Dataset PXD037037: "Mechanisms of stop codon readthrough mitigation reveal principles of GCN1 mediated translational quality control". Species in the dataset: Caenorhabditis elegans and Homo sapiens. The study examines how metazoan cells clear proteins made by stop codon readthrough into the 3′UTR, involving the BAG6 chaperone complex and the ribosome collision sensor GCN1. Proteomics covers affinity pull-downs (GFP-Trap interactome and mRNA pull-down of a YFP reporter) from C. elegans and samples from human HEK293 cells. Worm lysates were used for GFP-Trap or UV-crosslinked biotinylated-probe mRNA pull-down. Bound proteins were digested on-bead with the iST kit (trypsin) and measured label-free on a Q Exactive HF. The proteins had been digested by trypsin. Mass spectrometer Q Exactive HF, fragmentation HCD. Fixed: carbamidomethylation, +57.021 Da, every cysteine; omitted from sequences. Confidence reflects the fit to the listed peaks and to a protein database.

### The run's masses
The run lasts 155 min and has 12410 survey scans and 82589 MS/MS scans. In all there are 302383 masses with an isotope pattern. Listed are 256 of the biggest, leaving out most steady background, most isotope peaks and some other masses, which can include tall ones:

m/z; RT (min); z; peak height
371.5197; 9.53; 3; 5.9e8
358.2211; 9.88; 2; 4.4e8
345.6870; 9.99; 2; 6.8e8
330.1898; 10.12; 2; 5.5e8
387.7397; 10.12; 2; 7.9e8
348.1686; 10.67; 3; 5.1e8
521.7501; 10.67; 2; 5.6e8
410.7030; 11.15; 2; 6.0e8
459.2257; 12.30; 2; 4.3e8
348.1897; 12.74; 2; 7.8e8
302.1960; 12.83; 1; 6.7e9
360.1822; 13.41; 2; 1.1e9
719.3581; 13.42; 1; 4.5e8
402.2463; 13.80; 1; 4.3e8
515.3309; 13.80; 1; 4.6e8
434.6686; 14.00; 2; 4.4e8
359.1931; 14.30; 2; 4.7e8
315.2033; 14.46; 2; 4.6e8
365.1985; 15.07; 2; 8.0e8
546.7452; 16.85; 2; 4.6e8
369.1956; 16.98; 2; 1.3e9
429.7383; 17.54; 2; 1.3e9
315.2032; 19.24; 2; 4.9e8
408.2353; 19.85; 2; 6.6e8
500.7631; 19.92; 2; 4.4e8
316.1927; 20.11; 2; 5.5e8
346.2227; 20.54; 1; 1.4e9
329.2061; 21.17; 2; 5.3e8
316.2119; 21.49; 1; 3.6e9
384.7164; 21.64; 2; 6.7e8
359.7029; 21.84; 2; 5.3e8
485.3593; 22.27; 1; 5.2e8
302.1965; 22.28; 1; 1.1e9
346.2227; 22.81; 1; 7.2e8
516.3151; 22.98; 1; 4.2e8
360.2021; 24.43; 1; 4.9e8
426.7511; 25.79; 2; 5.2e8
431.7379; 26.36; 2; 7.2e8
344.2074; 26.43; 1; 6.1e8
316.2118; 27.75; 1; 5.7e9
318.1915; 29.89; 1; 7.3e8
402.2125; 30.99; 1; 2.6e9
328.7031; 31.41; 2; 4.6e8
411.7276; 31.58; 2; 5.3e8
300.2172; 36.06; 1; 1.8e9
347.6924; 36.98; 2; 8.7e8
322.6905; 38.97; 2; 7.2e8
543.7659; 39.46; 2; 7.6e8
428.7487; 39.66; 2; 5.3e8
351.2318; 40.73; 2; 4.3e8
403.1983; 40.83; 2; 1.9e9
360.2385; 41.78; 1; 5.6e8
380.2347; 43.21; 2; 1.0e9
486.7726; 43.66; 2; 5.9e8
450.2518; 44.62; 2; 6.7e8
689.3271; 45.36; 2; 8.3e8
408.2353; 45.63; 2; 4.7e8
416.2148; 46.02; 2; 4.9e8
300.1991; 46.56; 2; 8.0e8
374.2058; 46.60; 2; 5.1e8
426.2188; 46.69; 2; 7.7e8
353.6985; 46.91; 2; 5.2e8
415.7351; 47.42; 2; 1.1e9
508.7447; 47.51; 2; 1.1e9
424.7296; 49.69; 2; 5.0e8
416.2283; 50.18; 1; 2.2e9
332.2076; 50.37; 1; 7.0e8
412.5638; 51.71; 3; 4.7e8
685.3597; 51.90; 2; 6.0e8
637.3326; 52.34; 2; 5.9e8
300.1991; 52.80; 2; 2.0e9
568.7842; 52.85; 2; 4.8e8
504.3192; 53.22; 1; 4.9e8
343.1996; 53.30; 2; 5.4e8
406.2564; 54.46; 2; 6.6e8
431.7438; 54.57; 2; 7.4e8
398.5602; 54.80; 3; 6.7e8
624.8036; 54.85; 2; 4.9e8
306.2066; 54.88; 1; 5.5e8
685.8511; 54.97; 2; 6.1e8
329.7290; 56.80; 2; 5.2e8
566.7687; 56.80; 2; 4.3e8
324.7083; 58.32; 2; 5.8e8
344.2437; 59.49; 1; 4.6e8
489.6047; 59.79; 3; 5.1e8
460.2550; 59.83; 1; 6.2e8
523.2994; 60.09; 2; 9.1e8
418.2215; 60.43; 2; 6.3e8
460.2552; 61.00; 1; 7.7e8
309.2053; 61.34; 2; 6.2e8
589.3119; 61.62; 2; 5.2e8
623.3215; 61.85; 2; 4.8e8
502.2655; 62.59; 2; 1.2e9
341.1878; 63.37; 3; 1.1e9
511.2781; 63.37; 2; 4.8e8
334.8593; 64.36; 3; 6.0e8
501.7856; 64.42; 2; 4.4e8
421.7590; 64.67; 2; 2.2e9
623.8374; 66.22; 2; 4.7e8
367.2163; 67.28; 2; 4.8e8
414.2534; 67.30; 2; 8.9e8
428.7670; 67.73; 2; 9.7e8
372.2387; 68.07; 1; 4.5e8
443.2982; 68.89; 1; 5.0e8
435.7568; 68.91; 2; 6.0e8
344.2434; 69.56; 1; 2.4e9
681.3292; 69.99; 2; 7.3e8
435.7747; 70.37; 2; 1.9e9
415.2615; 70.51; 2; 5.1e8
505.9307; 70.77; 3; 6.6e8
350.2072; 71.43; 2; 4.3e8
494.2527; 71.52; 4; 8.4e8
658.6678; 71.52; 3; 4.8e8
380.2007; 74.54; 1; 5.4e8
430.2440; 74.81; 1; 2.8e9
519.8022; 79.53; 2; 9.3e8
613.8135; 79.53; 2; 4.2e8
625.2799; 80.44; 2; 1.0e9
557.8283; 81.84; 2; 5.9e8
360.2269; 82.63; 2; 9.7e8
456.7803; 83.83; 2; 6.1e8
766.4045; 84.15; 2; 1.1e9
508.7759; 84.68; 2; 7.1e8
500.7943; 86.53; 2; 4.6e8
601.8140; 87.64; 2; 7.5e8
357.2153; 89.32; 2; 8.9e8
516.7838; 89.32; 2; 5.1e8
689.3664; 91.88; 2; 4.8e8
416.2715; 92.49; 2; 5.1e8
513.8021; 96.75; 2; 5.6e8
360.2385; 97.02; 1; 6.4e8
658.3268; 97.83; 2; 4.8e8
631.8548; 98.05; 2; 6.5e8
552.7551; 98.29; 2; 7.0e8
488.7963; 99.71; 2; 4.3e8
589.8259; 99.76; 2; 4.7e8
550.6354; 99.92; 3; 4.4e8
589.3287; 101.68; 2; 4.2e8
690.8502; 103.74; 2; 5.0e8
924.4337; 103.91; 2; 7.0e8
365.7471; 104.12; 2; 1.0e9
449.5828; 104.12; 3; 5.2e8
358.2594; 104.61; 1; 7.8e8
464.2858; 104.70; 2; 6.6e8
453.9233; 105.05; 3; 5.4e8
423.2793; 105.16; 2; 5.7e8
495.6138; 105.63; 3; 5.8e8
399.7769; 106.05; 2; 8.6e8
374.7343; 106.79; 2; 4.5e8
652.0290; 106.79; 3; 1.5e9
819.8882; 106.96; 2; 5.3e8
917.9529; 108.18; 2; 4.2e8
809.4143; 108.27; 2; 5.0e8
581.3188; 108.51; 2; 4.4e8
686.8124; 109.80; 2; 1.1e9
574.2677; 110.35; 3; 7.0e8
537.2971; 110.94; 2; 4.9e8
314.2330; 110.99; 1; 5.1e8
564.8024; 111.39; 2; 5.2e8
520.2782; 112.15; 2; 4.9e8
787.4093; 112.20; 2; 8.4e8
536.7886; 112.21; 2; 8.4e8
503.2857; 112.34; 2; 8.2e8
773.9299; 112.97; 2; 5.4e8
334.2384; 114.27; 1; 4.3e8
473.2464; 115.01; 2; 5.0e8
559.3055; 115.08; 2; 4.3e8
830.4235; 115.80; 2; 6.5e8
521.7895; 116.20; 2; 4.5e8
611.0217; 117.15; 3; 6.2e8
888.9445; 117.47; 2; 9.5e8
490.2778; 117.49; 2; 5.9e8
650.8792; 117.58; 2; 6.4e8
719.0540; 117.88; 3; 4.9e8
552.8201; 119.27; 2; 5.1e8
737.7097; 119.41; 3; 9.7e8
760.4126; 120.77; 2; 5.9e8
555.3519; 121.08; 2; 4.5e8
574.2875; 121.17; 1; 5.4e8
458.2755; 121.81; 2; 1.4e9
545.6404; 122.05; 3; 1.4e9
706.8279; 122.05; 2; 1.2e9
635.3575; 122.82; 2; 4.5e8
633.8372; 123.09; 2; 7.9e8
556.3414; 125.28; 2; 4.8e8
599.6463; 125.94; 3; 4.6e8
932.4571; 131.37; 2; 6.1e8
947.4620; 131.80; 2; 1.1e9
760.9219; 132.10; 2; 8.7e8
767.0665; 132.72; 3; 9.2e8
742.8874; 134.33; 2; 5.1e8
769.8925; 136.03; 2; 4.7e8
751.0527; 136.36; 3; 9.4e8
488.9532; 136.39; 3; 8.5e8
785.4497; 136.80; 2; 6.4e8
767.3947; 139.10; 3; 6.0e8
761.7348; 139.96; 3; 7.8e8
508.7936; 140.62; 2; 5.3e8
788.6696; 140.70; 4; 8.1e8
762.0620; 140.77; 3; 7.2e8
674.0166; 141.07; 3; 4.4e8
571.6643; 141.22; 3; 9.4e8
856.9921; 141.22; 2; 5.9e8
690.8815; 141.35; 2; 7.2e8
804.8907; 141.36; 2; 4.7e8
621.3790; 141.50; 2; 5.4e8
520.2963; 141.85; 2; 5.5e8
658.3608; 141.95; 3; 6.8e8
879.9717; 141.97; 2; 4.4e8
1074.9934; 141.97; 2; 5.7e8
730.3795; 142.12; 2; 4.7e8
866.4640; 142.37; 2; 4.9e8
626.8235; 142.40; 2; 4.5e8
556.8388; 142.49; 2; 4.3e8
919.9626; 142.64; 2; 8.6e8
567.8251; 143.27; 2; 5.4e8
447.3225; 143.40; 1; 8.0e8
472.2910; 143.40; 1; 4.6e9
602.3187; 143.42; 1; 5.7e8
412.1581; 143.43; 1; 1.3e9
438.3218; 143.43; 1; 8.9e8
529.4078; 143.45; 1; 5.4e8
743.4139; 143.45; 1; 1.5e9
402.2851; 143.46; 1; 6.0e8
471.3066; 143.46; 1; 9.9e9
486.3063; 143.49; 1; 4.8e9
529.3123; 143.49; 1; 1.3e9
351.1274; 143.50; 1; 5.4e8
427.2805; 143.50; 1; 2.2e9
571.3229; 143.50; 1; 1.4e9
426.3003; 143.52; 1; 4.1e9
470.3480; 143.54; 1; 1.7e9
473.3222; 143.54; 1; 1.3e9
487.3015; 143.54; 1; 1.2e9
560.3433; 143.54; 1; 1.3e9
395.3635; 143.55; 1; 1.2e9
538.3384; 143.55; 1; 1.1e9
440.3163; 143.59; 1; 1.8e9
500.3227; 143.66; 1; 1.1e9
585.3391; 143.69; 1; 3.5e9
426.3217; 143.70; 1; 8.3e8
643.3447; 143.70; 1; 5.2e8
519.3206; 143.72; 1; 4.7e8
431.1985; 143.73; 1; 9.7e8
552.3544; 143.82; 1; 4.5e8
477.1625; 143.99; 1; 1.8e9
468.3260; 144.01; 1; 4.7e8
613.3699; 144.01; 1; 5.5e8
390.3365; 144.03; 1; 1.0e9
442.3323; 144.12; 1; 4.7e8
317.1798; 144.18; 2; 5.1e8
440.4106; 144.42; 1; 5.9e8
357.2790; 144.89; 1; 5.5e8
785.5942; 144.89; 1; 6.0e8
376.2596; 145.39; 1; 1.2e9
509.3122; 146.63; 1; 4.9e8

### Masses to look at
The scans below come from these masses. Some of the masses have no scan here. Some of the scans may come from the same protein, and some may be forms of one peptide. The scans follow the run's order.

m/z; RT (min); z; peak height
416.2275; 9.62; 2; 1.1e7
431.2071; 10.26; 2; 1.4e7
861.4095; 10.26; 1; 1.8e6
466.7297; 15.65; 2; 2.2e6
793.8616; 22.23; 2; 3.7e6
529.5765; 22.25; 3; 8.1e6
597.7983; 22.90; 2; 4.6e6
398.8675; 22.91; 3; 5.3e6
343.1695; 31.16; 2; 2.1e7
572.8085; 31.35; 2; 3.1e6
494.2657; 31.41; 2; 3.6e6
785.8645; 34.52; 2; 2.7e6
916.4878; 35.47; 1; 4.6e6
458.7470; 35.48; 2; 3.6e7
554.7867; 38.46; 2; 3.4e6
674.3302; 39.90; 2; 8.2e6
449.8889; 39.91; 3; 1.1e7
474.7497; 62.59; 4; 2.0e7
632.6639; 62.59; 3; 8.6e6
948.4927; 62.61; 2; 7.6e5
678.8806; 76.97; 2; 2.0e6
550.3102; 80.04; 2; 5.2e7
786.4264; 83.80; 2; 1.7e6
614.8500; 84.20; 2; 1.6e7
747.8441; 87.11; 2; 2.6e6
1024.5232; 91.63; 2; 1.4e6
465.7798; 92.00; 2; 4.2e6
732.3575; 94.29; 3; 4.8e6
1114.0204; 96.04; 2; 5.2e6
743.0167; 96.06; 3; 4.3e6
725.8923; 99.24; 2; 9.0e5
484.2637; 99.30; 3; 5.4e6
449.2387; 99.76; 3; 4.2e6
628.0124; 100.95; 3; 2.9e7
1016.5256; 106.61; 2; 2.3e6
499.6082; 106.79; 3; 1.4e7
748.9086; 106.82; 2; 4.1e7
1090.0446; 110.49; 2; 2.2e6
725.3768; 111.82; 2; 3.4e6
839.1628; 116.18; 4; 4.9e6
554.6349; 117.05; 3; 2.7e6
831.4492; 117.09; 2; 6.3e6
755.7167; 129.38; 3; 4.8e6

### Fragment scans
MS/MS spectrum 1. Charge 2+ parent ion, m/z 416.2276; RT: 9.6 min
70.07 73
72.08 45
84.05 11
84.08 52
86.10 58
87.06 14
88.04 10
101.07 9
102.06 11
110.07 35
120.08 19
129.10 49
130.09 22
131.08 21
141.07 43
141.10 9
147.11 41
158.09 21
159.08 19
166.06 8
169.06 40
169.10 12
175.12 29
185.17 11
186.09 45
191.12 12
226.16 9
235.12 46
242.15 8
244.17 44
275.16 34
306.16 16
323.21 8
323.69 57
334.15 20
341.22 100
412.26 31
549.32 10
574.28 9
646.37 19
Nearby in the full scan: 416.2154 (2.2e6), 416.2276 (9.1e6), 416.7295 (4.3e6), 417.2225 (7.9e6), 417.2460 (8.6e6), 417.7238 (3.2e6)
Top hit: ANPHAPPK - very strong, 99%
Marked peaks: y1 (147.11) | y2 (244.17) | y3 (341.22) | y4 (412.26) | y5 (549.32) | y5 2+ (275.16) | y6 (646.37) | y6 2+ (323.69) | b2 (186.09) | y1-H2O (129.10) | y1-NH3 (130.09) | y2-H2O (226.16) | y3-H2O (323.21) | b2-NH3 (169.06) | a2 (158.09) | int(AP-CO) (141.10) | int(AP) (169.10) | int(PH) (235.12) | int(PHA) (306.16) | Imm-P (70.07) | Imm-K-NH3 (84.08) | Imm-N (87.06) | Imm-H (110.07)

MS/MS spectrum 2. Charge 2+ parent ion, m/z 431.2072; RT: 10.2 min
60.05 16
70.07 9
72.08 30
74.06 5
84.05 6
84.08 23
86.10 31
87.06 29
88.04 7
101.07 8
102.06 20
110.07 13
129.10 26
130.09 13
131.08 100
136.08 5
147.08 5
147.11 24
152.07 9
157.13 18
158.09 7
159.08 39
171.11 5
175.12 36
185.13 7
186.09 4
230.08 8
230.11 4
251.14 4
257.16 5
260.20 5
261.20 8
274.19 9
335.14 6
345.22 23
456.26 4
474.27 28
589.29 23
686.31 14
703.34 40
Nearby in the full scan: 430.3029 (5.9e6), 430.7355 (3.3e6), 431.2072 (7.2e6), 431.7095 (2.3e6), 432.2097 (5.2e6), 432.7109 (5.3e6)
Top hit: SANDEAVR - very strong, 99%
Marked peaks: y1 (175.12) | y2 (274.19) | y3 (345.22) | y4 (474.27) | y5 (589.29) | y6 (703.34) | b2 (159.08) | y1-NH3 (158.09) | y2-NH3 (257.16) | y4-H2O (456.26) | y6-NH3 (686.31) | a1 (60.05) | a2 (131.08) | int(AV) (171.11) | int(AN) (186.09) | int(ND) (230.08) | Imm-V (72.08) | Imm-E-H2O (84.05) | Imm-N (87.06) | Imm-D (88.04) | Imm-E (102.06)

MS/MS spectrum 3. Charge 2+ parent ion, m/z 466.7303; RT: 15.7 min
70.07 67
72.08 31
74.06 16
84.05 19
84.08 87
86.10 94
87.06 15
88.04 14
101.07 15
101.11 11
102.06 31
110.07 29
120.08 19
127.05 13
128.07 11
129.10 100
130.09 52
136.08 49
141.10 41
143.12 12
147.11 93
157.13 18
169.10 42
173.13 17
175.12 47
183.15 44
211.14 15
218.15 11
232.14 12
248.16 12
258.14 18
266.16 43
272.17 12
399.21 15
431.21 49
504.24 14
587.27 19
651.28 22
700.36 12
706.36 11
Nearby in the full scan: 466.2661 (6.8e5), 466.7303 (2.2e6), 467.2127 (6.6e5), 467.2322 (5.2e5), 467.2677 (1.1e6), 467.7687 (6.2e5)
Top hit: APIM(ox)N(deam)GNAK - strong, 85% or APIM(ox)NGN(deam)AK - very weak, 10%
Marked peaks (best match): y1 (147.11) | y2 (218.15) | y5 (504.24) | y6 (651.28) | y8 2+ (431.21) | b2 (169.10) | y1-H2O (129.10) | y1-NH3 (130.09) | y7-CH4SO (700.36) | y8-CH4SO 2+ (399.21) | a2 (141.10) | Imm-P (70.07) | Imm-K-NH3 (84.08) | Imm-L/I (86.10) | Imm-N (87.06) | Imm-K (101.11)

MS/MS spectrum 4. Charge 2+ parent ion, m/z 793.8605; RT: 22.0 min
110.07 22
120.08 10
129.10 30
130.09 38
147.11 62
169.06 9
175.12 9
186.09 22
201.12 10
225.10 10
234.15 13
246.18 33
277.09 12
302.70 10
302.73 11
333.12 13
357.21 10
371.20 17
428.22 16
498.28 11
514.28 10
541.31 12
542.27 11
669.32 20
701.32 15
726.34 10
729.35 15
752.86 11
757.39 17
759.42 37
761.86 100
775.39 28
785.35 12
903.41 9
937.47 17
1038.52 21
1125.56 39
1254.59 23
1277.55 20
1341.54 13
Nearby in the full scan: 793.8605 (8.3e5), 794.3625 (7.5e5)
Top hit: ANM(ox)ESTYQRDEVK - very strong, 99%
Marked peaks: y1 (147.11) | y2 (246.18) | y7 (937.47) | y8 (1038.52) | y9 (1125.56) | y10 (1254.59) | y11 2+ (701.32) | b2 (186.09) | b3 (333.12) | b11 (1341.54) | y1-H2O (129.10) | y1-NH3 (130.09) | y3-H2O (357.21) | y6-NH3 (757.39) | y11-CH4SO 2+ (669.32) | b2-NH3 (169.06) | precursor-CH4SO 2+ (761.86) | precursor-NH3 2+ (785.35) | int(M(ox)E) (277.09)

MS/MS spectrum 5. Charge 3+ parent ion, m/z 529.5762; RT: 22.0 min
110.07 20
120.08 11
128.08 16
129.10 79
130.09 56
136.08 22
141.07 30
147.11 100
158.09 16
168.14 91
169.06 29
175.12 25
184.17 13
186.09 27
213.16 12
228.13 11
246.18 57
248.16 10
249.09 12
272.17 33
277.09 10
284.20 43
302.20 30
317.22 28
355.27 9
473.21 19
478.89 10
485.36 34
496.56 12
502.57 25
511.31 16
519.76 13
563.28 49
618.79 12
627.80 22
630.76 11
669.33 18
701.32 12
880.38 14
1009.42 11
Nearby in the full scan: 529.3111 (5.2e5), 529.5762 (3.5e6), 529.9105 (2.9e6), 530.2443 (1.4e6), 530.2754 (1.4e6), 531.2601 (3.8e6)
The same neutral mass as scan 4, at another charge and at about the same time. Recurring here: scan 4's b2, y1, y2 and y11 2+.
Top hit: ANM(ox)ESTYQRDEVK - very strong, 99%
Marked peaks: y1 (147.11) | y2 (246.18) | y8 2+ (519.76) | y9 2+ (563.28) | y10 2+ (627.80) | y11 2+ (701.32) | b2 (186.09) | y1-H2O (129.10) | y1-NH3 (130.09) | y10-H2O 2+ (618.79) | b2-NH3 (169.06) | a2 (158.09) | Imm-Y (136.08)

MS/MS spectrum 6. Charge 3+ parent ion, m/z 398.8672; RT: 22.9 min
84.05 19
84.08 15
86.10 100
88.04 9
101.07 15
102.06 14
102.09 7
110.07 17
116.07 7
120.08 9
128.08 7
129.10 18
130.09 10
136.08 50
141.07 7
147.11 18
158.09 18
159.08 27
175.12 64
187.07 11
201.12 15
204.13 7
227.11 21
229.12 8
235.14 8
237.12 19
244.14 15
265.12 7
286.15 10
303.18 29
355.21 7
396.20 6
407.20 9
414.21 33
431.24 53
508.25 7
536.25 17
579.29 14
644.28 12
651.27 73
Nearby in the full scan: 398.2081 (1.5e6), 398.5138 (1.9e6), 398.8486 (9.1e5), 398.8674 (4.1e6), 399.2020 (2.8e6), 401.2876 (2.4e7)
Top hit: SRYEDIQQR - very strong, 99%
Marked peaks: y1 (175.12) | y2 (303.18) | y3 (431.24) | b2 (244.14) | b3 (407.20) | b4 (536.25) | b5 (651.27) | y1-NH3 (158.09) | y2-NH3 (286.15) | y3-NH3 (414.21) | b2-NH3 (227.11) | a4 (508.25) | int(DI-CO) (201.12) | int(DI) (229.12) | Imm-E-H2O (84.05) | Imm-L/I (86.10) | Imm-D (88.04) | Imm-Q (101.07) | Imm-E (102.06) | Imm-Y (136.08)

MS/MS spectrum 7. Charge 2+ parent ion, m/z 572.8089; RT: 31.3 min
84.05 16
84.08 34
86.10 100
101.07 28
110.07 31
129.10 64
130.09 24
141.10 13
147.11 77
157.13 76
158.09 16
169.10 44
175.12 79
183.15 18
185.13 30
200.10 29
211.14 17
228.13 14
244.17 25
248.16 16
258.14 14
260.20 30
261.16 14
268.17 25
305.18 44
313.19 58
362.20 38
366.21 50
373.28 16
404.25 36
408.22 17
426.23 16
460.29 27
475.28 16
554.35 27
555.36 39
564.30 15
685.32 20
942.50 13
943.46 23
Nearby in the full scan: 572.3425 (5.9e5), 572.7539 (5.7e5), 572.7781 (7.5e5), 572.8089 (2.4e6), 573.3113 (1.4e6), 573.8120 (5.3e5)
Top hit: ALNDRDATLR - moderate, 70%
Marked peaks: y1 (175.12) | y4 (460.29) | y6 2+ (366.21) | b2 (185.13) | b6 (685.32) | y1-NH3 (158.09) | y8-NH3 (943.46) | a2 (157.13) | precursor-NH3 2+ (564.30) | Imm-L/I (86.10)

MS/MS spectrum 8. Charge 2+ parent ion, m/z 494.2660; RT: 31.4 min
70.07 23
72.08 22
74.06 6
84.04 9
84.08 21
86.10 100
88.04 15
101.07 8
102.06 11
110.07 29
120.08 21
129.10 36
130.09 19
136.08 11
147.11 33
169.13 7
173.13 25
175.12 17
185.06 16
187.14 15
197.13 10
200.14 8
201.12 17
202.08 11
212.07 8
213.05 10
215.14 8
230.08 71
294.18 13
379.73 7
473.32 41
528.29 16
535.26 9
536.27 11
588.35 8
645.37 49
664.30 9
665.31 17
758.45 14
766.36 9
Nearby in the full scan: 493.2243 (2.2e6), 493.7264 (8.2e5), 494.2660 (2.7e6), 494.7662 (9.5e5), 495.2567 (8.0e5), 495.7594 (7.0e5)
Top hit: DNIGDLRGK - very strong, 99%
Marked peaks: y1 (147.11) | y4 (473.32) | y5 (588.35) | y6 (645.37) | y7 (758.45) | y7 2+ (379.73) | b2 (230.08) | y1-H2O (129.10) | y1-NH3 (130.09) | b2-H2O (212.07) | b2-NH3 (213.05) | a1 (88.04) | a2 (202.08) | Imm-K-NH3 (84.08) | Imm-L/I (86.10)

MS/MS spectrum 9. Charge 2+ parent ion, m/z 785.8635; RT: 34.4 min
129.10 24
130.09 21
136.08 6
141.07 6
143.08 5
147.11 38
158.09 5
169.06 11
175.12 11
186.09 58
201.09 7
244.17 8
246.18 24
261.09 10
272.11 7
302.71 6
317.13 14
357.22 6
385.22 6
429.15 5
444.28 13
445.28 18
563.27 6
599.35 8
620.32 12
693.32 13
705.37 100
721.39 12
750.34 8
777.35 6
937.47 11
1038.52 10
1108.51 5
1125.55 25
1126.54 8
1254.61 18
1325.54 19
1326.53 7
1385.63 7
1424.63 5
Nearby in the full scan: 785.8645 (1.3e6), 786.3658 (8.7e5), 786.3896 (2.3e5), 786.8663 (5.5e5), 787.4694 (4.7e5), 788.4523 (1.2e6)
Against scan 4, the neutral mass is about 15.99 Da lighter. Recurring here: that scan's b2, y1, y2, y7, y8, y9 and y10. Moved by the same mass, divided by the ion's charge: scan 4's b3 to 317.13, b11 to 1325.54, y11 2+ to 693.32.
Top hit: ANMESTYQRDEVK - very strong, 99%
Marked peaks: y1 (147.11) | y2 (246.18) | y7 (937.47) | y8 (1038.52) | y9 (1125.55) | y9 2+ (563.27) | y10 (1254.61) | y11 (1385.63) | y11 2+ (693.32) | y12 2+ (750.34) | b2 (186.09) | b3 (317.13) | b11 (1325.54) | b12 (1424.63) | y1-H2O (129.10) | y1-NH3 (130.09) | y3-H2O (357.22) | b2-NH3 (169.06) | b4-NH3 (429.15) | a2 (158.09) | precursor-NH3 2+ (777.35) | int(ME) (261.09) | Imm-Y (136.08)

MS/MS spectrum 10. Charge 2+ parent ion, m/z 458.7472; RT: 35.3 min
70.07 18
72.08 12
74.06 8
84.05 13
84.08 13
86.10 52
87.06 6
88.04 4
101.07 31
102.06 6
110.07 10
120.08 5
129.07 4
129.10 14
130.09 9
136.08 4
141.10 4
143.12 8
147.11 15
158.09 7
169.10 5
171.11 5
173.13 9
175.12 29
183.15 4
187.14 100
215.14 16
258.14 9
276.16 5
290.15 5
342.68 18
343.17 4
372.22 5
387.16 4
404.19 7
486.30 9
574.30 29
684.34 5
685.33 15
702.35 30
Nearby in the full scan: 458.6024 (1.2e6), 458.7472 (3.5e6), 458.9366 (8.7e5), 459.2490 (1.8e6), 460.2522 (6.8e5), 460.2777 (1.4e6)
Top hit: TLQGLNDR - very strong, 98%
Marked peaks: y1 (175.12) | y2 (290.15) | y3 (404.19) | y5 (574.30) | y6 (702.35) | b2 (215.14) | y1-NH3 (158.09) | y3-NH3 (387.16) | y6-H2O (684.34) | y6-NH3 (685.33) | y6-H2O 2+ (342.68) | a1 (74.06) | a2 (187.14) | int(GL-CO) (143.12) | int(GL) (171.11) | Imm-Q-NH3 (84.05) | Imm-L/I (86.10) | Imm-N (87.06) | Imm-D (88.04) | Imm-Q (101.07)

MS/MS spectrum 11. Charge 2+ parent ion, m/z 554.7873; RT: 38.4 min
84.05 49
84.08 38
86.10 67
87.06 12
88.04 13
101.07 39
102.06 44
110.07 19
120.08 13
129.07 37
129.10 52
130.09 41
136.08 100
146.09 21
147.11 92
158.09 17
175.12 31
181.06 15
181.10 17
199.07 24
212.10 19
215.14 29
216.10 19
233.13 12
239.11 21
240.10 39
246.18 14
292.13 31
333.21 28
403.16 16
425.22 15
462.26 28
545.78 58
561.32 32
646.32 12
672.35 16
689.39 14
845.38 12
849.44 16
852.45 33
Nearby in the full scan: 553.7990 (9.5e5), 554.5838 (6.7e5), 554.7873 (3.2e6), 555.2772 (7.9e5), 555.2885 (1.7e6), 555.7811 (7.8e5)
Top hit: QQYQVESVK - very strong, 99%
Marked peaks: y1 (147.11) | y2 (246.18) | y3 (333.21) | y4 (462.26) | y5 (561.32) | y6 (689.39) | y7 (852.45) | y1-H2O (129.10) | y1-NH3 (130.09) | y6-NH3 (672.35) | b2-H2O (239.11) | b2-NH3 (240.10) | b3-NH3 (403.16) | b7-H2O (845.38) | a1 (101.07) | precursor-H2O 2+ (545.78) | int(QY) (292.13) | Imm-E-H2O (84.05) | Imm-K-NH3 (84.08) | Imm-E (102.06) | Imm-Y (136.08)

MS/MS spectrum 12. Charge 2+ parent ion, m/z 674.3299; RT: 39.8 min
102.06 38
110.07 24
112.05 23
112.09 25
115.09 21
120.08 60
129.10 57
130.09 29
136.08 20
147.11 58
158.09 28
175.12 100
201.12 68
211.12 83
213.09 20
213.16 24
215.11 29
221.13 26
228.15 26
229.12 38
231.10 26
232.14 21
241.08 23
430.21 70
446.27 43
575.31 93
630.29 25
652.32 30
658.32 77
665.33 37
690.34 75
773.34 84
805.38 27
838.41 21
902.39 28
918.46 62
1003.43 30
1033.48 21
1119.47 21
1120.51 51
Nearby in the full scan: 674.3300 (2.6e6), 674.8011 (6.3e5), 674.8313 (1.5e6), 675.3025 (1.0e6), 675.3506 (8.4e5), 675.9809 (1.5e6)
Top hit: ARSDLDDETIGR - very strong, 99%
Marked peaks: y1 (175.12) | y2 (232.14) | y4 (446.27) | y5 (575.31) | y6 (690.34) | y7 (805.38) | y8 (918.46) | y9 (1033.48) | y10 (1120.51) | b2 (228.15) | b4 (430.21) | b6 (658.32) | b7 (773.34) | b8 (902.39) | b9 (1003.43) | y1-NH3 (158.09) | y2-NH3 (215.11) | y11-NH3 2+ (630.29) | b2-NH3 (211.12) | precursor-H2O 2+ (665.33) | int(ET-H2O) (213.09) | int(ET) (231.10) | Imm-E (102.06) | Imm-R-NH3 (112.09)

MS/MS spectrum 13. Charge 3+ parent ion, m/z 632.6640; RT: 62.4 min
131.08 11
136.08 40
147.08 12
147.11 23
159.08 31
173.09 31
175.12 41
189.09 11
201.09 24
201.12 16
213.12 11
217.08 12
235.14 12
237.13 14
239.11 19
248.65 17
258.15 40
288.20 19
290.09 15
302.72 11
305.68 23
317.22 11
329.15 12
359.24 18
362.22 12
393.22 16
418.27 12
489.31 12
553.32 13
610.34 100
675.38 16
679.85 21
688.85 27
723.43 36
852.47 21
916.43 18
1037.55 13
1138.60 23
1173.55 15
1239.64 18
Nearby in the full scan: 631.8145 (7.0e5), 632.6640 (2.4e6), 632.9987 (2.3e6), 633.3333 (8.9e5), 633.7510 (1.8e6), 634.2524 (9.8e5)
Top hit: TGVYVHTTGQELGGHAIR - very strong, 99%
Marked peaks: y1 (175.12) | y2 (288.20) | y3 (359.24) | y4 2+ (248.65) | y5 (553.32) | y6 (610.34) | y6 2+ (305.68) | y7 (723.43) | y7 2+ (362.22) | y8 (852.47) | y10 (1037.55) | y11 (1138.60) | y12 (1239.64) | y13 2+ (688.85) | b2 (159.08) | b3 (258.15) | b11 (1173.55) | y13-H2O 2+ (679.85) | a2 (131.08) | int(VH) (237.13) | int(HT) (239.11) | Imm-Y (136.08)

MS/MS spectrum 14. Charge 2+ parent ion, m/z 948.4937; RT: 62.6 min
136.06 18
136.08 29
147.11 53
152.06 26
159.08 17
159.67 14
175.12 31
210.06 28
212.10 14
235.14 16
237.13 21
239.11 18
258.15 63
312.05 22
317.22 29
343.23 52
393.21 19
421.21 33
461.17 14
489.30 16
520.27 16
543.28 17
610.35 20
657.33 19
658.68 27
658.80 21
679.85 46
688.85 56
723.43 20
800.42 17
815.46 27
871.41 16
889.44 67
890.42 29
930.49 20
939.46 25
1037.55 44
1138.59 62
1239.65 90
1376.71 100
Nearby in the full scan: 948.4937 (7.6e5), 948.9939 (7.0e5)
Same neutral mass as scan 13, in a different charge state and at about the same time. Recurring here: scan 13's b3, y1, y6, y7, y10, y11, y12 and y13 2+.
Top hit: TGVYVHTTGQELGGHAIR - very strong, 99%
Marked peaks: y1 (175.12) | y6 (610.35) | y7 (723.43) | y10 (1037.55) | y11 (1138.59) | y12 (1239.65) | y13 (1376.71) | y13 2+ (688.85) | b2 (159.08) | b3 (258.15) | b4 (421.21) | b5 (520.27) | b6 (657.33) | y13-H2O 2+ (679.85) | y17-NH3 2+ (889.44) | a4 (393.21) | int(VH) (237.13) | int(HT) (239.11) | Imm-Y (136.08)

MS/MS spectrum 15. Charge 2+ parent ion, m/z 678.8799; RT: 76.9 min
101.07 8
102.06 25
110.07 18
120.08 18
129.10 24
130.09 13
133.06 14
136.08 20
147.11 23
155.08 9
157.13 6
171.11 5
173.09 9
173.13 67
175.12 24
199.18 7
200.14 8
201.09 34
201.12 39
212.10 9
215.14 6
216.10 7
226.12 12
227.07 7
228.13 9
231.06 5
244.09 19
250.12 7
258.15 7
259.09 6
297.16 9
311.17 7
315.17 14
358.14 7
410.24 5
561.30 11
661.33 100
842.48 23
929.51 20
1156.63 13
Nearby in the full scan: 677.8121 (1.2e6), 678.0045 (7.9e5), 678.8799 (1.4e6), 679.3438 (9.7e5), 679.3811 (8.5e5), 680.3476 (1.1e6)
Top hit: TVGGISPALSANAAK - very strong, 99%
Marked peaks: y1 (147.11) | y6 (561.30) | y9 (842.48) | y10 (929.51) | y13 (1156.63) | b2 (201.12) | b3 (258.15) | b4 (315.17) | y1-H2O (129.10) | y1-NH3 (130.09) | y2-H2O (200.14) | b4-H2O (297.16) | b5-H2O (410.24) | a2 (173.13) | int(GGI) (228.13)

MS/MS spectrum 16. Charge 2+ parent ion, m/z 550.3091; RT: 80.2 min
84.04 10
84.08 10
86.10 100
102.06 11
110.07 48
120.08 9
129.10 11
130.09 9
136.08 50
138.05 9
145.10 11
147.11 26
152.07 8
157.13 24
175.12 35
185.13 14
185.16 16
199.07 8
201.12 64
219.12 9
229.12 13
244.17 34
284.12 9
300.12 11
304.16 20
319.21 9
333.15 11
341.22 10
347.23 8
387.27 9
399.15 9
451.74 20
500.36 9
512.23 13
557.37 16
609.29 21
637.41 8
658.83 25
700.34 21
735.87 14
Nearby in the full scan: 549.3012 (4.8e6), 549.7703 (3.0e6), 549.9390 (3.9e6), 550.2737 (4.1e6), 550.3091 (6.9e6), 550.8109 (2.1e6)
Top hit: no peptide assigned

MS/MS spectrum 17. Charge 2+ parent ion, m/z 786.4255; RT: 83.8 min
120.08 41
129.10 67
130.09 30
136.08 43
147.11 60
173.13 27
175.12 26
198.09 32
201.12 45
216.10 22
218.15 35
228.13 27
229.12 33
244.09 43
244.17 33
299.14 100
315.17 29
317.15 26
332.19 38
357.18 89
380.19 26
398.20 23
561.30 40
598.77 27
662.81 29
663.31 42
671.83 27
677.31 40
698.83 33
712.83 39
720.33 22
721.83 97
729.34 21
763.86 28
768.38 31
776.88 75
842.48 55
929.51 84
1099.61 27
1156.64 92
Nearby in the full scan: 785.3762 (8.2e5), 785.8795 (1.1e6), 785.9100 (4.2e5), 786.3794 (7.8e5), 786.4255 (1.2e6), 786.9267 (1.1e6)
Relative to scan 15, this peptide measures about 215.09 Da heavier. Shared peaks include scan 15's y1, y6, y9, y10 and y13.
Top hit: GSATVGGISPALSANAAK - very strong, 98%
Marked peaks: y1 (147.11) | y2 (218.15) | y6 (561.30) | y9 (842.48) | y10 (929.51) | y12 (1099.61) | y13 (1156.64) | b3 (216.10) | b4 (317.15) | y1-H2O (129.10) | y1-NH3 (130.09) | y2-NH3 (201.12) | b3-H2O (198.09) | b4-H2O (299.14) | b5-H2O (398.20) | int(GGI) (228.13) | int(TVGG) (315.17)

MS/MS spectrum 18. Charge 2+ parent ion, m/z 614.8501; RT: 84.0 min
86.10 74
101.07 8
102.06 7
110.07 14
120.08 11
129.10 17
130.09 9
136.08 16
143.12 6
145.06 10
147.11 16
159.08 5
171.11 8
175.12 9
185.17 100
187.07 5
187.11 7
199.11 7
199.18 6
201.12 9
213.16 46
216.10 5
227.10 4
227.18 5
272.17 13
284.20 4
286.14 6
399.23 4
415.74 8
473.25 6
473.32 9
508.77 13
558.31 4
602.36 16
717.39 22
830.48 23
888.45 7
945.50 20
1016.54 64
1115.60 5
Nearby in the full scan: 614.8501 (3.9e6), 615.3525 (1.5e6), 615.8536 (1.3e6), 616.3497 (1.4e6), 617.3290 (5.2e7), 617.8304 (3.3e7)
Top hit: LVADLDELRGK - very strong, 99%
Marked peaks: y1 (147.11) | y4 (473.32) | y5 (602.36) | y6 (717.39) | y7 (830.48) | y7 2+ (415.74) | y8 (945.50) | y8 2+ (473.25) | y9 (1016.54) | y9 2+ (508.77) | y10 (1115.60) | y10 2+ (558.31) | b2 (213.16) | b3 (284.20) | b4 (399.23) | y1-H2O (129.10) | y1-NH3 (130.09) | y2-NH3 (187.11) | a2 (185.17) | int(VA-CO) (143.12) | int(AD-CO) (159.08) | int(VA) (171.11) | int(AD) (187.07) | int(VAD) (286.14) | Imm-L/I (86.10) | Imm-E (102.06)

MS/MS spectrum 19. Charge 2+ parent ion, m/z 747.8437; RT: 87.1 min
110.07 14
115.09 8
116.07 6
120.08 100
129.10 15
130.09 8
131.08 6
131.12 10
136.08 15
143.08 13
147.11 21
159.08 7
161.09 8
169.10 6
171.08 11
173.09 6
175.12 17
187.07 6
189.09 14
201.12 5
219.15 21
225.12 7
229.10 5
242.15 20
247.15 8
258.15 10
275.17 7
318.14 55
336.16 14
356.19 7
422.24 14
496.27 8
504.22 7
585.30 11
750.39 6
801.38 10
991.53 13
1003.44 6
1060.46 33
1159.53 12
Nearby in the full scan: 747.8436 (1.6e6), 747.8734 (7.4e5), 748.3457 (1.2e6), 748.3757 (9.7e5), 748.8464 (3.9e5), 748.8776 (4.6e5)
Top hit: STFVGSDSEYFQK - very strong, 99%
Marked peaks: y1 (147.11) | y2 (275.17) | y3 (422.24) | y4 (585.30) | y6 (801.38) | y8 (1003.44) | y9 (1060.46) | y10 (1159.53) | b2 (189.09) | b3 (336.16) | y1-H2O (129.10) | y1-NH3 (130.09) | y2-NH3 (258.15) | b2-H2O (171.08) | b3-H2O (318.14) | a2 (161.09) | int(FV-CO) (219.15) | int(FV) (247.15) | Imm-F (120.08) | Imm-Y (136.08)

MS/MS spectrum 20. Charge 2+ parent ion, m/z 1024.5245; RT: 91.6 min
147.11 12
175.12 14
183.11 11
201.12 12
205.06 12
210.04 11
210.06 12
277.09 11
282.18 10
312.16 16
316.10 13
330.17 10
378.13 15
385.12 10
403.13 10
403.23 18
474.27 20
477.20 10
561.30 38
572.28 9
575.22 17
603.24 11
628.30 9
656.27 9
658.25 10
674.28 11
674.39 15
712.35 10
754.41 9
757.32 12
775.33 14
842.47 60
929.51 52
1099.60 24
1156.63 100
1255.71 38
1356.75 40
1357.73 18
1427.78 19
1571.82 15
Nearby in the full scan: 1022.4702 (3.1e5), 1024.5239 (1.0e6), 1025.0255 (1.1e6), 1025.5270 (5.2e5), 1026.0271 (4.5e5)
Relative to scan 17, this peptide measures about 476.20 Da heavier. Shared peaks include that scan's y1, y6, y9, y10, y12 and y13.
Top hit: VTEM(ox)GSATVGGISPALSANAAK - very strong, 99%
Marked peaks: y1 (147.11) | y4 (403.23) | y5 (474.27) | y6 (561.30) | y7 (674.39) | y9 (842.47) | y10 (929.51) | y12 (1099.60) | y13 (1156.63) | y14 (1255.71) | y15 (1356.75) | y16 (1427.78) | y18 (1571.82) | b2 (201.12) | b3 (330.17) | b4 (477.20) | b2-H2O (183.11) | b3-H2O (312.16) | b6-H2O (603.24) | b7-CH4SO (628.30) | b7-H2O (674.28) | b8-H2O (775.33) | int(M(ox)G) (205.06) | int(EM(ox)) (277.09) | int(PAL) (282.18) | int(TEM(ox)) (378.13)

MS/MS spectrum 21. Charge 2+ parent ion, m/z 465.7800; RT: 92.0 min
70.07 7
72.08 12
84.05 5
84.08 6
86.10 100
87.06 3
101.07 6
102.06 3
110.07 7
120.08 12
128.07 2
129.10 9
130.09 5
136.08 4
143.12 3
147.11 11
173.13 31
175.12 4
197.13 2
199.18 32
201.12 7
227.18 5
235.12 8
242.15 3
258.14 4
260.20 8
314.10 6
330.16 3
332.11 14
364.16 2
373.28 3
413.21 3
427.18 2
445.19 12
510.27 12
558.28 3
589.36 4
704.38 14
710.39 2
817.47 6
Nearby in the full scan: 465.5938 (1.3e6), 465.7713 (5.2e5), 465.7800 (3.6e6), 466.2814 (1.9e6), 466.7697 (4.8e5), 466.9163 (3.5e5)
Top hit: LLDSELIK - very strong, 99%
Marked peaks: y1 (147.11) | y2 (260.20) | y3 (373.28) | y5 (589.36) | y6 (704.38) | y7 (817.47) | b2 (227.18) | b5 (558.28) | y1-H2O (129.10) | y1-NH3 (130.09) | a2 (199.18) | int(DSE-H2O) (314.10) | int(SEL) (330.16) | int(DSE) (332.11) | int(LDSE) (445.19) | Imm-E-H2O (84.05) | Imm-K-NH3 (84.08) | Imm-L/I (86.10) | Imm-E (102.06)

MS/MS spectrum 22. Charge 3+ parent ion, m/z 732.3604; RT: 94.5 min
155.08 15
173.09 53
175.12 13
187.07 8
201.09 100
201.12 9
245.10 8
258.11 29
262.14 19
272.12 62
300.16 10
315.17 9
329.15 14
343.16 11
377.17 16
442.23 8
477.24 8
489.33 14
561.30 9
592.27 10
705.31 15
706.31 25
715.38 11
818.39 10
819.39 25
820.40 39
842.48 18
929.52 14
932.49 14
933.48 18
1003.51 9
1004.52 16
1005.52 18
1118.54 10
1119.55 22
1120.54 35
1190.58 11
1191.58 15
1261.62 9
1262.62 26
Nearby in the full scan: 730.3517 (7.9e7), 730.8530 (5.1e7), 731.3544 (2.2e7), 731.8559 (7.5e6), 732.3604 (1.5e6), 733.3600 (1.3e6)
Relative to scan 20, this peptide measures about 147.02 Da heavier. Recurring here: scan 20's y6, y9 and y10.
Top hit: M(ox)VTEM(ox)GSATVGGISPALSANAAK - weak, 60%
Marked peaks: y6 (561.30) | y9 (842.48) | y10 (929.52) | y2-NH3 (201.12)

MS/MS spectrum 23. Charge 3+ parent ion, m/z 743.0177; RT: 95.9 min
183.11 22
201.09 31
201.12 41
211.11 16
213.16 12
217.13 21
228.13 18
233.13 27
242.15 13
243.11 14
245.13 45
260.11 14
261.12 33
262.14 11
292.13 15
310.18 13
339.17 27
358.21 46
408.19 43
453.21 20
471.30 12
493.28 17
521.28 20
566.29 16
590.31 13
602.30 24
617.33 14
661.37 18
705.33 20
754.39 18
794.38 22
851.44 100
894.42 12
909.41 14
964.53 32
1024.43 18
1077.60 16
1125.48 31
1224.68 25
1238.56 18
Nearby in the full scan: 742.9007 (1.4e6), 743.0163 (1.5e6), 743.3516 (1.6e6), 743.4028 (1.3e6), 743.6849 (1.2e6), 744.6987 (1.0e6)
Top hit: EVQNLNYQLTDDQRQYEA - strong, 90%
Marked peaks: y6 (794.38) | y7 (909.41) | y8 (1024.43) | y9 (1125.48) | y10 (1238.56) | y2-H2O (201.09) | b2-H2O (211.11) | b3-H2O (339.17) | b4-H2O (453.21) | b5-H2O (566.29) | a2 (201.12)

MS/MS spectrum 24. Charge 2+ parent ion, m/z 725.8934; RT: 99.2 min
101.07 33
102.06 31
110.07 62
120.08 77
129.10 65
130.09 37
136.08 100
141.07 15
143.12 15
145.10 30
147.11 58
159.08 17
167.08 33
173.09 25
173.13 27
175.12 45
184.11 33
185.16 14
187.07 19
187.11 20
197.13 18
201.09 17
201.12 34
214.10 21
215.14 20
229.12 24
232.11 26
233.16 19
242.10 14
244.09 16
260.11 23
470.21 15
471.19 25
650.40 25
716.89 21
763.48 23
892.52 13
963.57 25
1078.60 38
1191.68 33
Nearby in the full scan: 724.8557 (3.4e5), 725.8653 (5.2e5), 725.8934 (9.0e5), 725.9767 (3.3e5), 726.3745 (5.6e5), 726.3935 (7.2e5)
Top hit: QMLDAEIAIYRK - very strong, 99%
Marked peaks: y1 (147.11) | y5 (650.40) | y6 (763.48) | y7 (892.52) | y8 (963.57) | y9 (1078.60) | y10 (1191.68) | b2 (260.11) | y1-H2O (129.10) | y1-NH3 (130.09) | b2-H2O (242.10) | b4-H2O (470.21) | b4-NH3 (471.19) | a1 (101.07) | a2 (232.11) | precursor-H2O 2+ (716.89) | int(DA-CO) (159.08) | int(AE-CO) (173.09) | int(DA) (187.07) | int(AE) (201.09) | int(LD-CO) (201.12) | int(LD) (229.12) | Imm-E (102.06) | Imm-Y (136.08)

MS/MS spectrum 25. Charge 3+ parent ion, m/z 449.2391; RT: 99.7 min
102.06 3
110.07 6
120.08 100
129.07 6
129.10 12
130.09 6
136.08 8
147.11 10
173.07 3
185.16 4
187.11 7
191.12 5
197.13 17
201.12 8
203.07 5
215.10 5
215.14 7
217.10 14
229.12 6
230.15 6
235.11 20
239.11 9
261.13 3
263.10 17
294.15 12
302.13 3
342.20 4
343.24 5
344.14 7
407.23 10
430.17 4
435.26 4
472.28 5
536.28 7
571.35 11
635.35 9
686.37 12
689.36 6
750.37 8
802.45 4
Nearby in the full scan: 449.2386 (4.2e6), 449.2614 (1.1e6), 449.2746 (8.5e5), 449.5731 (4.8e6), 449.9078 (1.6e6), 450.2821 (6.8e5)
Top hit: EISDVLYEHIK - strong, 85%
Marked peaks: y1 (147.11) | y5 (689.36) | y6 (802.45) | y1-H2O (129.10) | y1-NH3 (130.09) | a1 (102.06) | a2 (215.14) | Imm-H (110.07) | Imm-Y (136.08)

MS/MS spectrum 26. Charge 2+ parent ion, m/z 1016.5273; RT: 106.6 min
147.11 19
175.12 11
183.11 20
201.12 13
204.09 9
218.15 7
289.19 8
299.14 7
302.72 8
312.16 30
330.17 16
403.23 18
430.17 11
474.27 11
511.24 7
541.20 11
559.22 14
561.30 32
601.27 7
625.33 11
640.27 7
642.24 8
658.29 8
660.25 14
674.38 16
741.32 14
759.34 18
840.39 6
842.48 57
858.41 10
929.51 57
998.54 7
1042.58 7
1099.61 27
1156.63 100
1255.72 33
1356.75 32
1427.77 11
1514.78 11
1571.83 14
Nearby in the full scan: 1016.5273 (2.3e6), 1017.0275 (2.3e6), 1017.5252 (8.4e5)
Relative to scan 20, the neutral mass is about 15.99 Da lighter. The peaks in common include that scan's y9, y10, y12, y13, y14, y15, y16 and y18.
Top hit: VTEMGSATVGGISPALSANAAK - very strong, 99%
Marked peaks: y1 (147.11) | y2 (218.15) | y3 (289.19) | y4 (403.23) | y5 (474.27) | y6 (561.30) | y7 (674.38) | y9 (842.48) | y10 (929.51) | y11 (1042.58) | y12 (1099.61) | y13 (1156.63) | y14 (1255.72) | y15 (1356.75) | y16 (1427.77) | y18 (1571.83) | b2 (201.12) | b3 (330.17) | b2-H2O (183.11) | b3-H2O (312.16) | b7-H2O (658.29) | b8-H2O (759.34) | b9-H2O (858.41)

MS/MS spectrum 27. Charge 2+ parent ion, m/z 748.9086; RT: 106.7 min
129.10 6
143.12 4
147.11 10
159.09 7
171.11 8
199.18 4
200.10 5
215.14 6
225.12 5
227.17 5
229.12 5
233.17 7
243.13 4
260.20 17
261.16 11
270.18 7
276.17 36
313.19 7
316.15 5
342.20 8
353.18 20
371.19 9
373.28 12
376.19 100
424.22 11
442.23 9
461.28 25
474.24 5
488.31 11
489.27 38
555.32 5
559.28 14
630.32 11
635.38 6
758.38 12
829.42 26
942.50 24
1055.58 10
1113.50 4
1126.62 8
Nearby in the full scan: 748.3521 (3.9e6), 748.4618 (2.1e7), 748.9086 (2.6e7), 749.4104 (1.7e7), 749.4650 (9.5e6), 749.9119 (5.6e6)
Top hit: ELQALLAQAPADTR - very strong, 99%
Marked peaks: y2 (276.17) | y5 (559.28) | y6 (630.32) | y7 (758.38) | y8 (829.42) | y9 (942.50) | y10 (1055.58) | y11 (1126.62) | b2 (243.13) | b3 (371.19) | b4 (442.23) | b5 (555.32) | b2-H2O (225.12) | b3-H2O (353.18) | b4-H2O (424.22) | a2 (215.14) | int(LQA) (313.19)

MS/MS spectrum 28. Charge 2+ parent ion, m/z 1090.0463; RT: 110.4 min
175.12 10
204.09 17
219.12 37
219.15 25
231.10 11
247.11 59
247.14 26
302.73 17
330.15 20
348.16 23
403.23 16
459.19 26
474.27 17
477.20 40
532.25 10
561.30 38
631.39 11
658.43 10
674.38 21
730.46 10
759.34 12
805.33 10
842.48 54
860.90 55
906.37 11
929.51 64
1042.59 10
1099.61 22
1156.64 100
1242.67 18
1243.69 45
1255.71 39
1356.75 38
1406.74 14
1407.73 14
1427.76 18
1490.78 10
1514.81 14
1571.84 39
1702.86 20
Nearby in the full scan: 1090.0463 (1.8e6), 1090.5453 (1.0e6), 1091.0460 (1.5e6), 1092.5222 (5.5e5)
Relative to scan 20, the neutral mass is about 131.04 Da heavier. Recurring here: that scan's y9, y10, y12, y13, y14, y15, y16 and y18.
Top hit: M(ox)VTEMGSATVGGISPALSANAAK - very strong, 99%
Marked peaks: y4 (403.23) | y5 (474.27) | y6 (561.30) | y7 (674.38) | y9 (842.48) | y10 (929.51) | y11 (1042.59) | y12 (1099.61) | y13 (1156.64) | y14 (1255.71) | y15 (1356.75) | y16 (1427.76) | y17 (1514.81) | y18 (1571.84) | y19 (1702.86) | b2 (247.11) | b3 (348.16) | b4 (477.20) | b3-H2O (330.15) | b4-H2O (459.19) | b8-CH4SO (759.34) | b8-H2O (805.33) | b9-H2O (906.37) | a2 (219.12) | int(TE) (231.10)

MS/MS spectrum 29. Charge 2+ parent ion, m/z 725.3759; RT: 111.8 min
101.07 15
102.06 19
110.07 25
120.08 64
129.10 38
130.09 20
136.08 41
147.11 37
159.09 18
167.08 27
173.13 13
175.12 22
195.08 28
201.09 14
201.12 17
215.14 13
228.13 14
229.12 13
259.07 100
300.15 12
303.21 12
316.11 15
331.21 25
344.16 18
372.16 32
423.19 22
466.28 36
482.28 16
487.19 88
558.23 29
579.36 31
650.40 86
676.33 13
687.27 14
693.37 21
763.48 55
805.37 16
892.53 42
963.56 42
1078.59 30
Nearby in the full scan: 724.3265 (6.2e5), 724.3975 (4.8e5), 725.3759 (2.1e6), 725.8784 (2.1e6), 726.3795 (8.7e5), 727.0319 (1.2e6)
Compared with scan 24, the neutral mass is about 1.04 Da lighter. Recurring here: that scan's y1, y5, y6, y7, y8 and y9. Shifted by that mass: scan 24's b2 to 259.07.
Top hit: (pyro)-QM(ox)LDAEIAIYRK - very strong, 99%
Marked peaks: y1 (147.11) | y2 (303.21) | y3 (466.28) | y4 (579.36) | y5 (650.40) | y6 (763.48) | y7 (892.53) | y8 (963.56) | y8 2+ (482.28) | y9 (1078.59) | b2 (259.07) | b3 (372.16) | b4 (487.19) | b5 (558.23) | b6 (687.27) | y1-H2O (129.10) | y1-NH3 (130.09) | b2-CH4SO (195.08) | b4-CH4SO (423.19) | a3 (344.16) | precursor-CH4SO 2+ (693.37) | int(AE) (201.09) | int(LD-CO) (201.12) | int(LD) (229.12) | int(LDA) (300.15) | int(DAE) (316.11) | Imm-Q (101.07) | Imm-E (102.06) | Imm-Y (136.08)

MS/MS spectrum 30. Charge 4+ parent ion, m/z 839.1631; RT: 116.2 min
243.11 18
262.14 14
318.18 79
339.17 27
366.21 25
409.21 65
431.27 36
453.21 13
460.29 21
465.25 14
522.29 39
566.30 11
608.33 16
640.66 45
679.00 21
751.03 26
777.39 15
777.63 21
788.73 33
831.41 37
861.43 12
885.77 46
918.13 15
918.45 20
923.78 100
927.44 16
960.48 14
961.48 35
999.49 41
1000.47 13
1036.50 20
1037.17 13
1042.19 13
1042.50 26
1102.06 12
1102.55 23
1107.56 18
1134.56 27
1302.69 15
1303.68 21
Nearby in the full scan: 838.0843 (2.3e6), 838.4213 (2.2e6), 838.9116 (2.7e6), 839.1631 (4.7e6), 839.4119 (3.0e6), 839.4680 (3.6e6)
Top hit: EVQNLNYQLTDDQRQYEAALNDRDATLR via the M+1 peak - very strong, 98%
Marked peaks: y4 (460.29) | y6 2+ (366.21) | y8 (960.48) | y11 2+ (608.33) | y16 3+ (640.66) | y17 3+ (679.00) | y19 3+ (751.03) | y20 3+ (788.73) | y21 3+ (831.41) | y22 3+ (885.77) | y23 3+ (923.78) | y24 3+ (961.48) | y25 3+ (999.49) | b9 (1102.55) | b3-H2O (339.17) | b4-H2O (453.21) | b5-H2O (566.30) | int(QN) (243.11)

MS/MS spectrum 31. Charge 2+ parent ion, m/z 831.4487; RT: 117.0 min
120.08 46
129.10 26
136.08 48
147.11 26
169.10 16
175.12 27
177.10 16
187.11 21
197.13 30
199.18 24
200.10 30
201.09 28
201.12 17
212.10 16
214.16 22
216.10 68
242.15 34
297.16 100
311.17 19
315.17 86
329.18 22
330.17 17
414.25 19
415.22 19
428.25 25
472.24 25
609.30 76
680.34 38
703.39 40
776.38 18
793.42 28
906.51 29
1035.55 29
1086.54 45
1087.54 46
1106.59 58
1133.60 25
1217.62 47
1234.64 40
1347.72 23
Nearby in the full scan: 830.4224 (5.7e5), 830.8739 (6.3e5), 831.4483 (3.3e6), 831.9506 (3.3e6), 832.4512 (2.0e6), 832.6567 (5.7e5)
Top hit: VSQIQAEIIAHGPVEA - very strong, 99%
Marked peaks: y4 (415.22) | y5 (472.24) | y6 (609.30) | y7 (680.34) | y8 (793.42) | y9 (906.51) | y10 (1035.55) | y11 (1106.59) | y12 (1234.64) | y13 (1347.72) | b2 (187.11) | b3 (315.17) | b4 (428.25) | y2-H2O (201.09) | y12-NH3 (1217.62) | b2-H2O (169.10) | b3-H2O (297.16) | int(PV) (197.13) | int(QA) (200.10) | int(QI-CO) (214.16) | int(SQ) (216.10) | int(QI) (242.15) | int(SQI-H2O) (311.17) | int(SQI) (329.18)

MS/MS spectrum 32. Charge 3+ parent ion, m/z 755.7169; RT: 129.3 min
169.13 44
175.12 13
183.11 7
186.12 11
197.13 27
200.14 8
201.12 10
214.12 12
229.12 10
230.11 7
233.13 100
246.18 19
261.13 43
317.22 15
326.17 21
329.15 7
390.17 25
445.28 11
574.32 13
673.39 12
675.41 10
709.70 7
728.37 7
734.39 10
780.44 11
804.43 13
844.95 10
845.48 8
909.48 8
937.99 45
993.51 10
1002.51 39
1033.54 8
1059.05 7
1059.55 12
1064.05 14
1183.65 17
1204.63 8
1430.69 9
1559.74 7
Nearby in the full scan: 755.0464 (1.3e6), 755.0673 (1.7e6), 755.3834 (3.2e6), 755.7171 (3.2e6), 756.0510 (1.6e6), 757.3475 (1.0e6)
Top hit: M(ox)LEGEETRVGLTQMVEQAVK via the M+1 peak - very strong, 99%
Marked peaks: y2 (246.18) | y3 (317.22) | y4 (445.28) | y5 (574.32) | y6 (673.39) | y7 (804.43) | y9 (1033.54) | y14 2+ (780.44) | y15 2+ (844.95) | y16 2+ (909.48) | y17 2+ (937.99) | y18 2+ (1002.51) | y19 2+ (1059.05) | b2 (261.13) | b3 (390.17) | y18-H2O 2+ (993.51) | b2-CH4SO (197.13) | b3-CH4SO (326.17) | a2 (233.13) | int(VE-CO) (201.12) | int(VE) (229.12) | int(TQ) (230.11) | int(EQA) (329.15) | y19 2+ iso1 (1059.55)

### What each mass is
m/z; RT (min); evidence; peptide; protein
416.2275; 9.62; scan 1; ANPHAPPK; larp-1
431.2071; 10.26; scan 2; SANDEAVR; larp-1
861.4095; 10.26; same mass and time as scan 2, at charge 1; SANDEAVR; larp-1
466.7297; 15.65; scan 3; APIM(ox)N(deam)GNAK (site uncertain); larp-1
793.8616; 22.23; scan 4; ANM(ox)ESTYQRDEVK; ifb-1
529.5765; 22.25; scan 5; ANM(ox)ESTYQRDEVK; ifb-1
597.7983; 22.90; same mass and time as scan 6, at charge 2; SRYEDIQQR; ifb-1
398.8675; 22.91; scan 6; SRYEDIQQR; ifb-1
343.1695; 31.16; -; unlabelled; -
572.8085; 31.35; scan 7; ALNDRDATLR (uncertain); ifb-1, if the peptide is right
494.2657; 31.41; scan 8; DNIGDLRGK; ifb-1
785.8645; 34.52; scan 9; ANMESTYQRDEVK; ifb-1
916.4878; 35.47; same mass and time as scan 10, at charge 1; TLQGLNDR; ifb-1
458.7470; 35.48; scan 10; TLQGLNDR; ifb-1
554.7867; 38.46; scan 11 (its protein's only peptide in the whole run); QQYQVESVK; anat-1 (rests on one peptide)
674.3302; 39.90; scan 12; ARSDLDDETIGR; ifb-1
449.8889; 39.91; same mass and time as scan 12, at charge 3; ARSDLDDETIGR; ifb-1
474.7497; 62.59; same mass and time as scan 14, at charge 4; TGVYVHTTGQELGGHAIR; cpr-4
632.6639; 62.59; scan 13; TGVYVHTTGQELGGHAIR; cpr-4
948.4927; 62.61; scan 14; TGVYVHTTGQELGGHAIR; cpr-4
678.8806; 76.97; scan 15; TVGGISPALSANAAK; ifb-1
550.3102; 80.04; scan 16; unlabelled; -
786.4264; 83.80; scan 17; GSATVGGISPALSANAAK; ifb-1
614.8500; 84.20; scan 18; LVADLDELRGK; ifb-1
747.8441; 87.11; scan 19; STFVGSDSEYFQK; vps-36
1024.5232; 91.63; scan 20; VTEM(ox)GSATVGGISPALSANAAK; ifb-1
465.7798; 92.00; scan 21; LLDSELIK; smgl-1
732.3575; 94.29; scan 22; M(ox)VTEM(ox)GSATVGGISPALSANAAK (uncertain); ifb-1, if the peptide is right
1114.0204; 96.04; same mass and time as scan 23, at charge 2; EVQNLNYQLTDDQRQYEA; ifb-1
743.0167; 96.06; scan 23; EVQNLNYQLTDDQRQYEA; ifb-1
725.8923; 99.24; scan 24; QMLDAEIAIYRK; ifb-1
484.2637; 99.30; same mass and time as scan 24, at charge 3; QMLDAEIAIYRK; ifb-1
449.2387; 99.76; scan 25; EISDVLYEHIK; vps-36
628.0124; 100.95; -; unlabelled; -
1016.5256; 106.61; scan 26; VTEMGSATVGGISPALSANAAK; ifb-1
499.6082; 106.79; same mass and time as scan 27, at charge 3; ELQALLAQAPADTR; ifb-1
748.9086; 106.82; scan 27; ELQALLAQAPADTR; ifb-1
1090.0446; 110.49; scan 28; M(ox)VTEMGSATVGGISPALSANAAK; ifb-1
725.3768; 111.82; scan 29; (pyro)-QM(ox)LDAEIAIYRK; ifb-1
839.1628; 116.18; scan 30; EVQNLNYQLTDDQRQYEAALNDRDATLR via the M+1 peak; ifb-1
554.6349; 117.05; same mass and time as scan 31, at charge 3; VSQIQAEIIAHGPVEA; cpr-4
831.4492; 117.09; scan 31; VSQIQAEIIAHGPVEA; cpr-4
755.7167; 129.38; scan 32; M(ox)LEGEETRVGLTQMVEQAVK via the M+1 peak; ifb-1

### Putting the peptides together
- Scans 1, 2 and 3: 3 peptides of La-related protein 1 (larp-1, D5MCN2). These scans cover residues 291-298, 388-396 and 445-452 of its 1150 residues.
- Scans 4, 5, 6, 8, 9, 10, 12, 15, 17, 18, 20, 23, 24, 26, 27, 28, 29, 30 and 32: 15 peptides of Intermediate filament protein ifb-1 (ifb-1, Q19289). These scans cover residues 50-72, 84-91, 109-119, 168-176, 229-240, 267-280, 327-339, 343-351, 365-392 and 413-444 of its 589 residues. Scans 7 and 22 may belong here too.
- Scans 13, 14 and 31: 2 peptides of Cathepsin B-like cysteine proteinase 4 (cpr-4, P43508). These scans cover residues 239-254 and 267-284 of its 335 residues.
- Scans 19 and 25: 2 peptides of Vacuolar protein-sorting-associated protein 36 (vps-36, Q19519). These scans cover residues 231-243 and 247-257 of its 383 residues.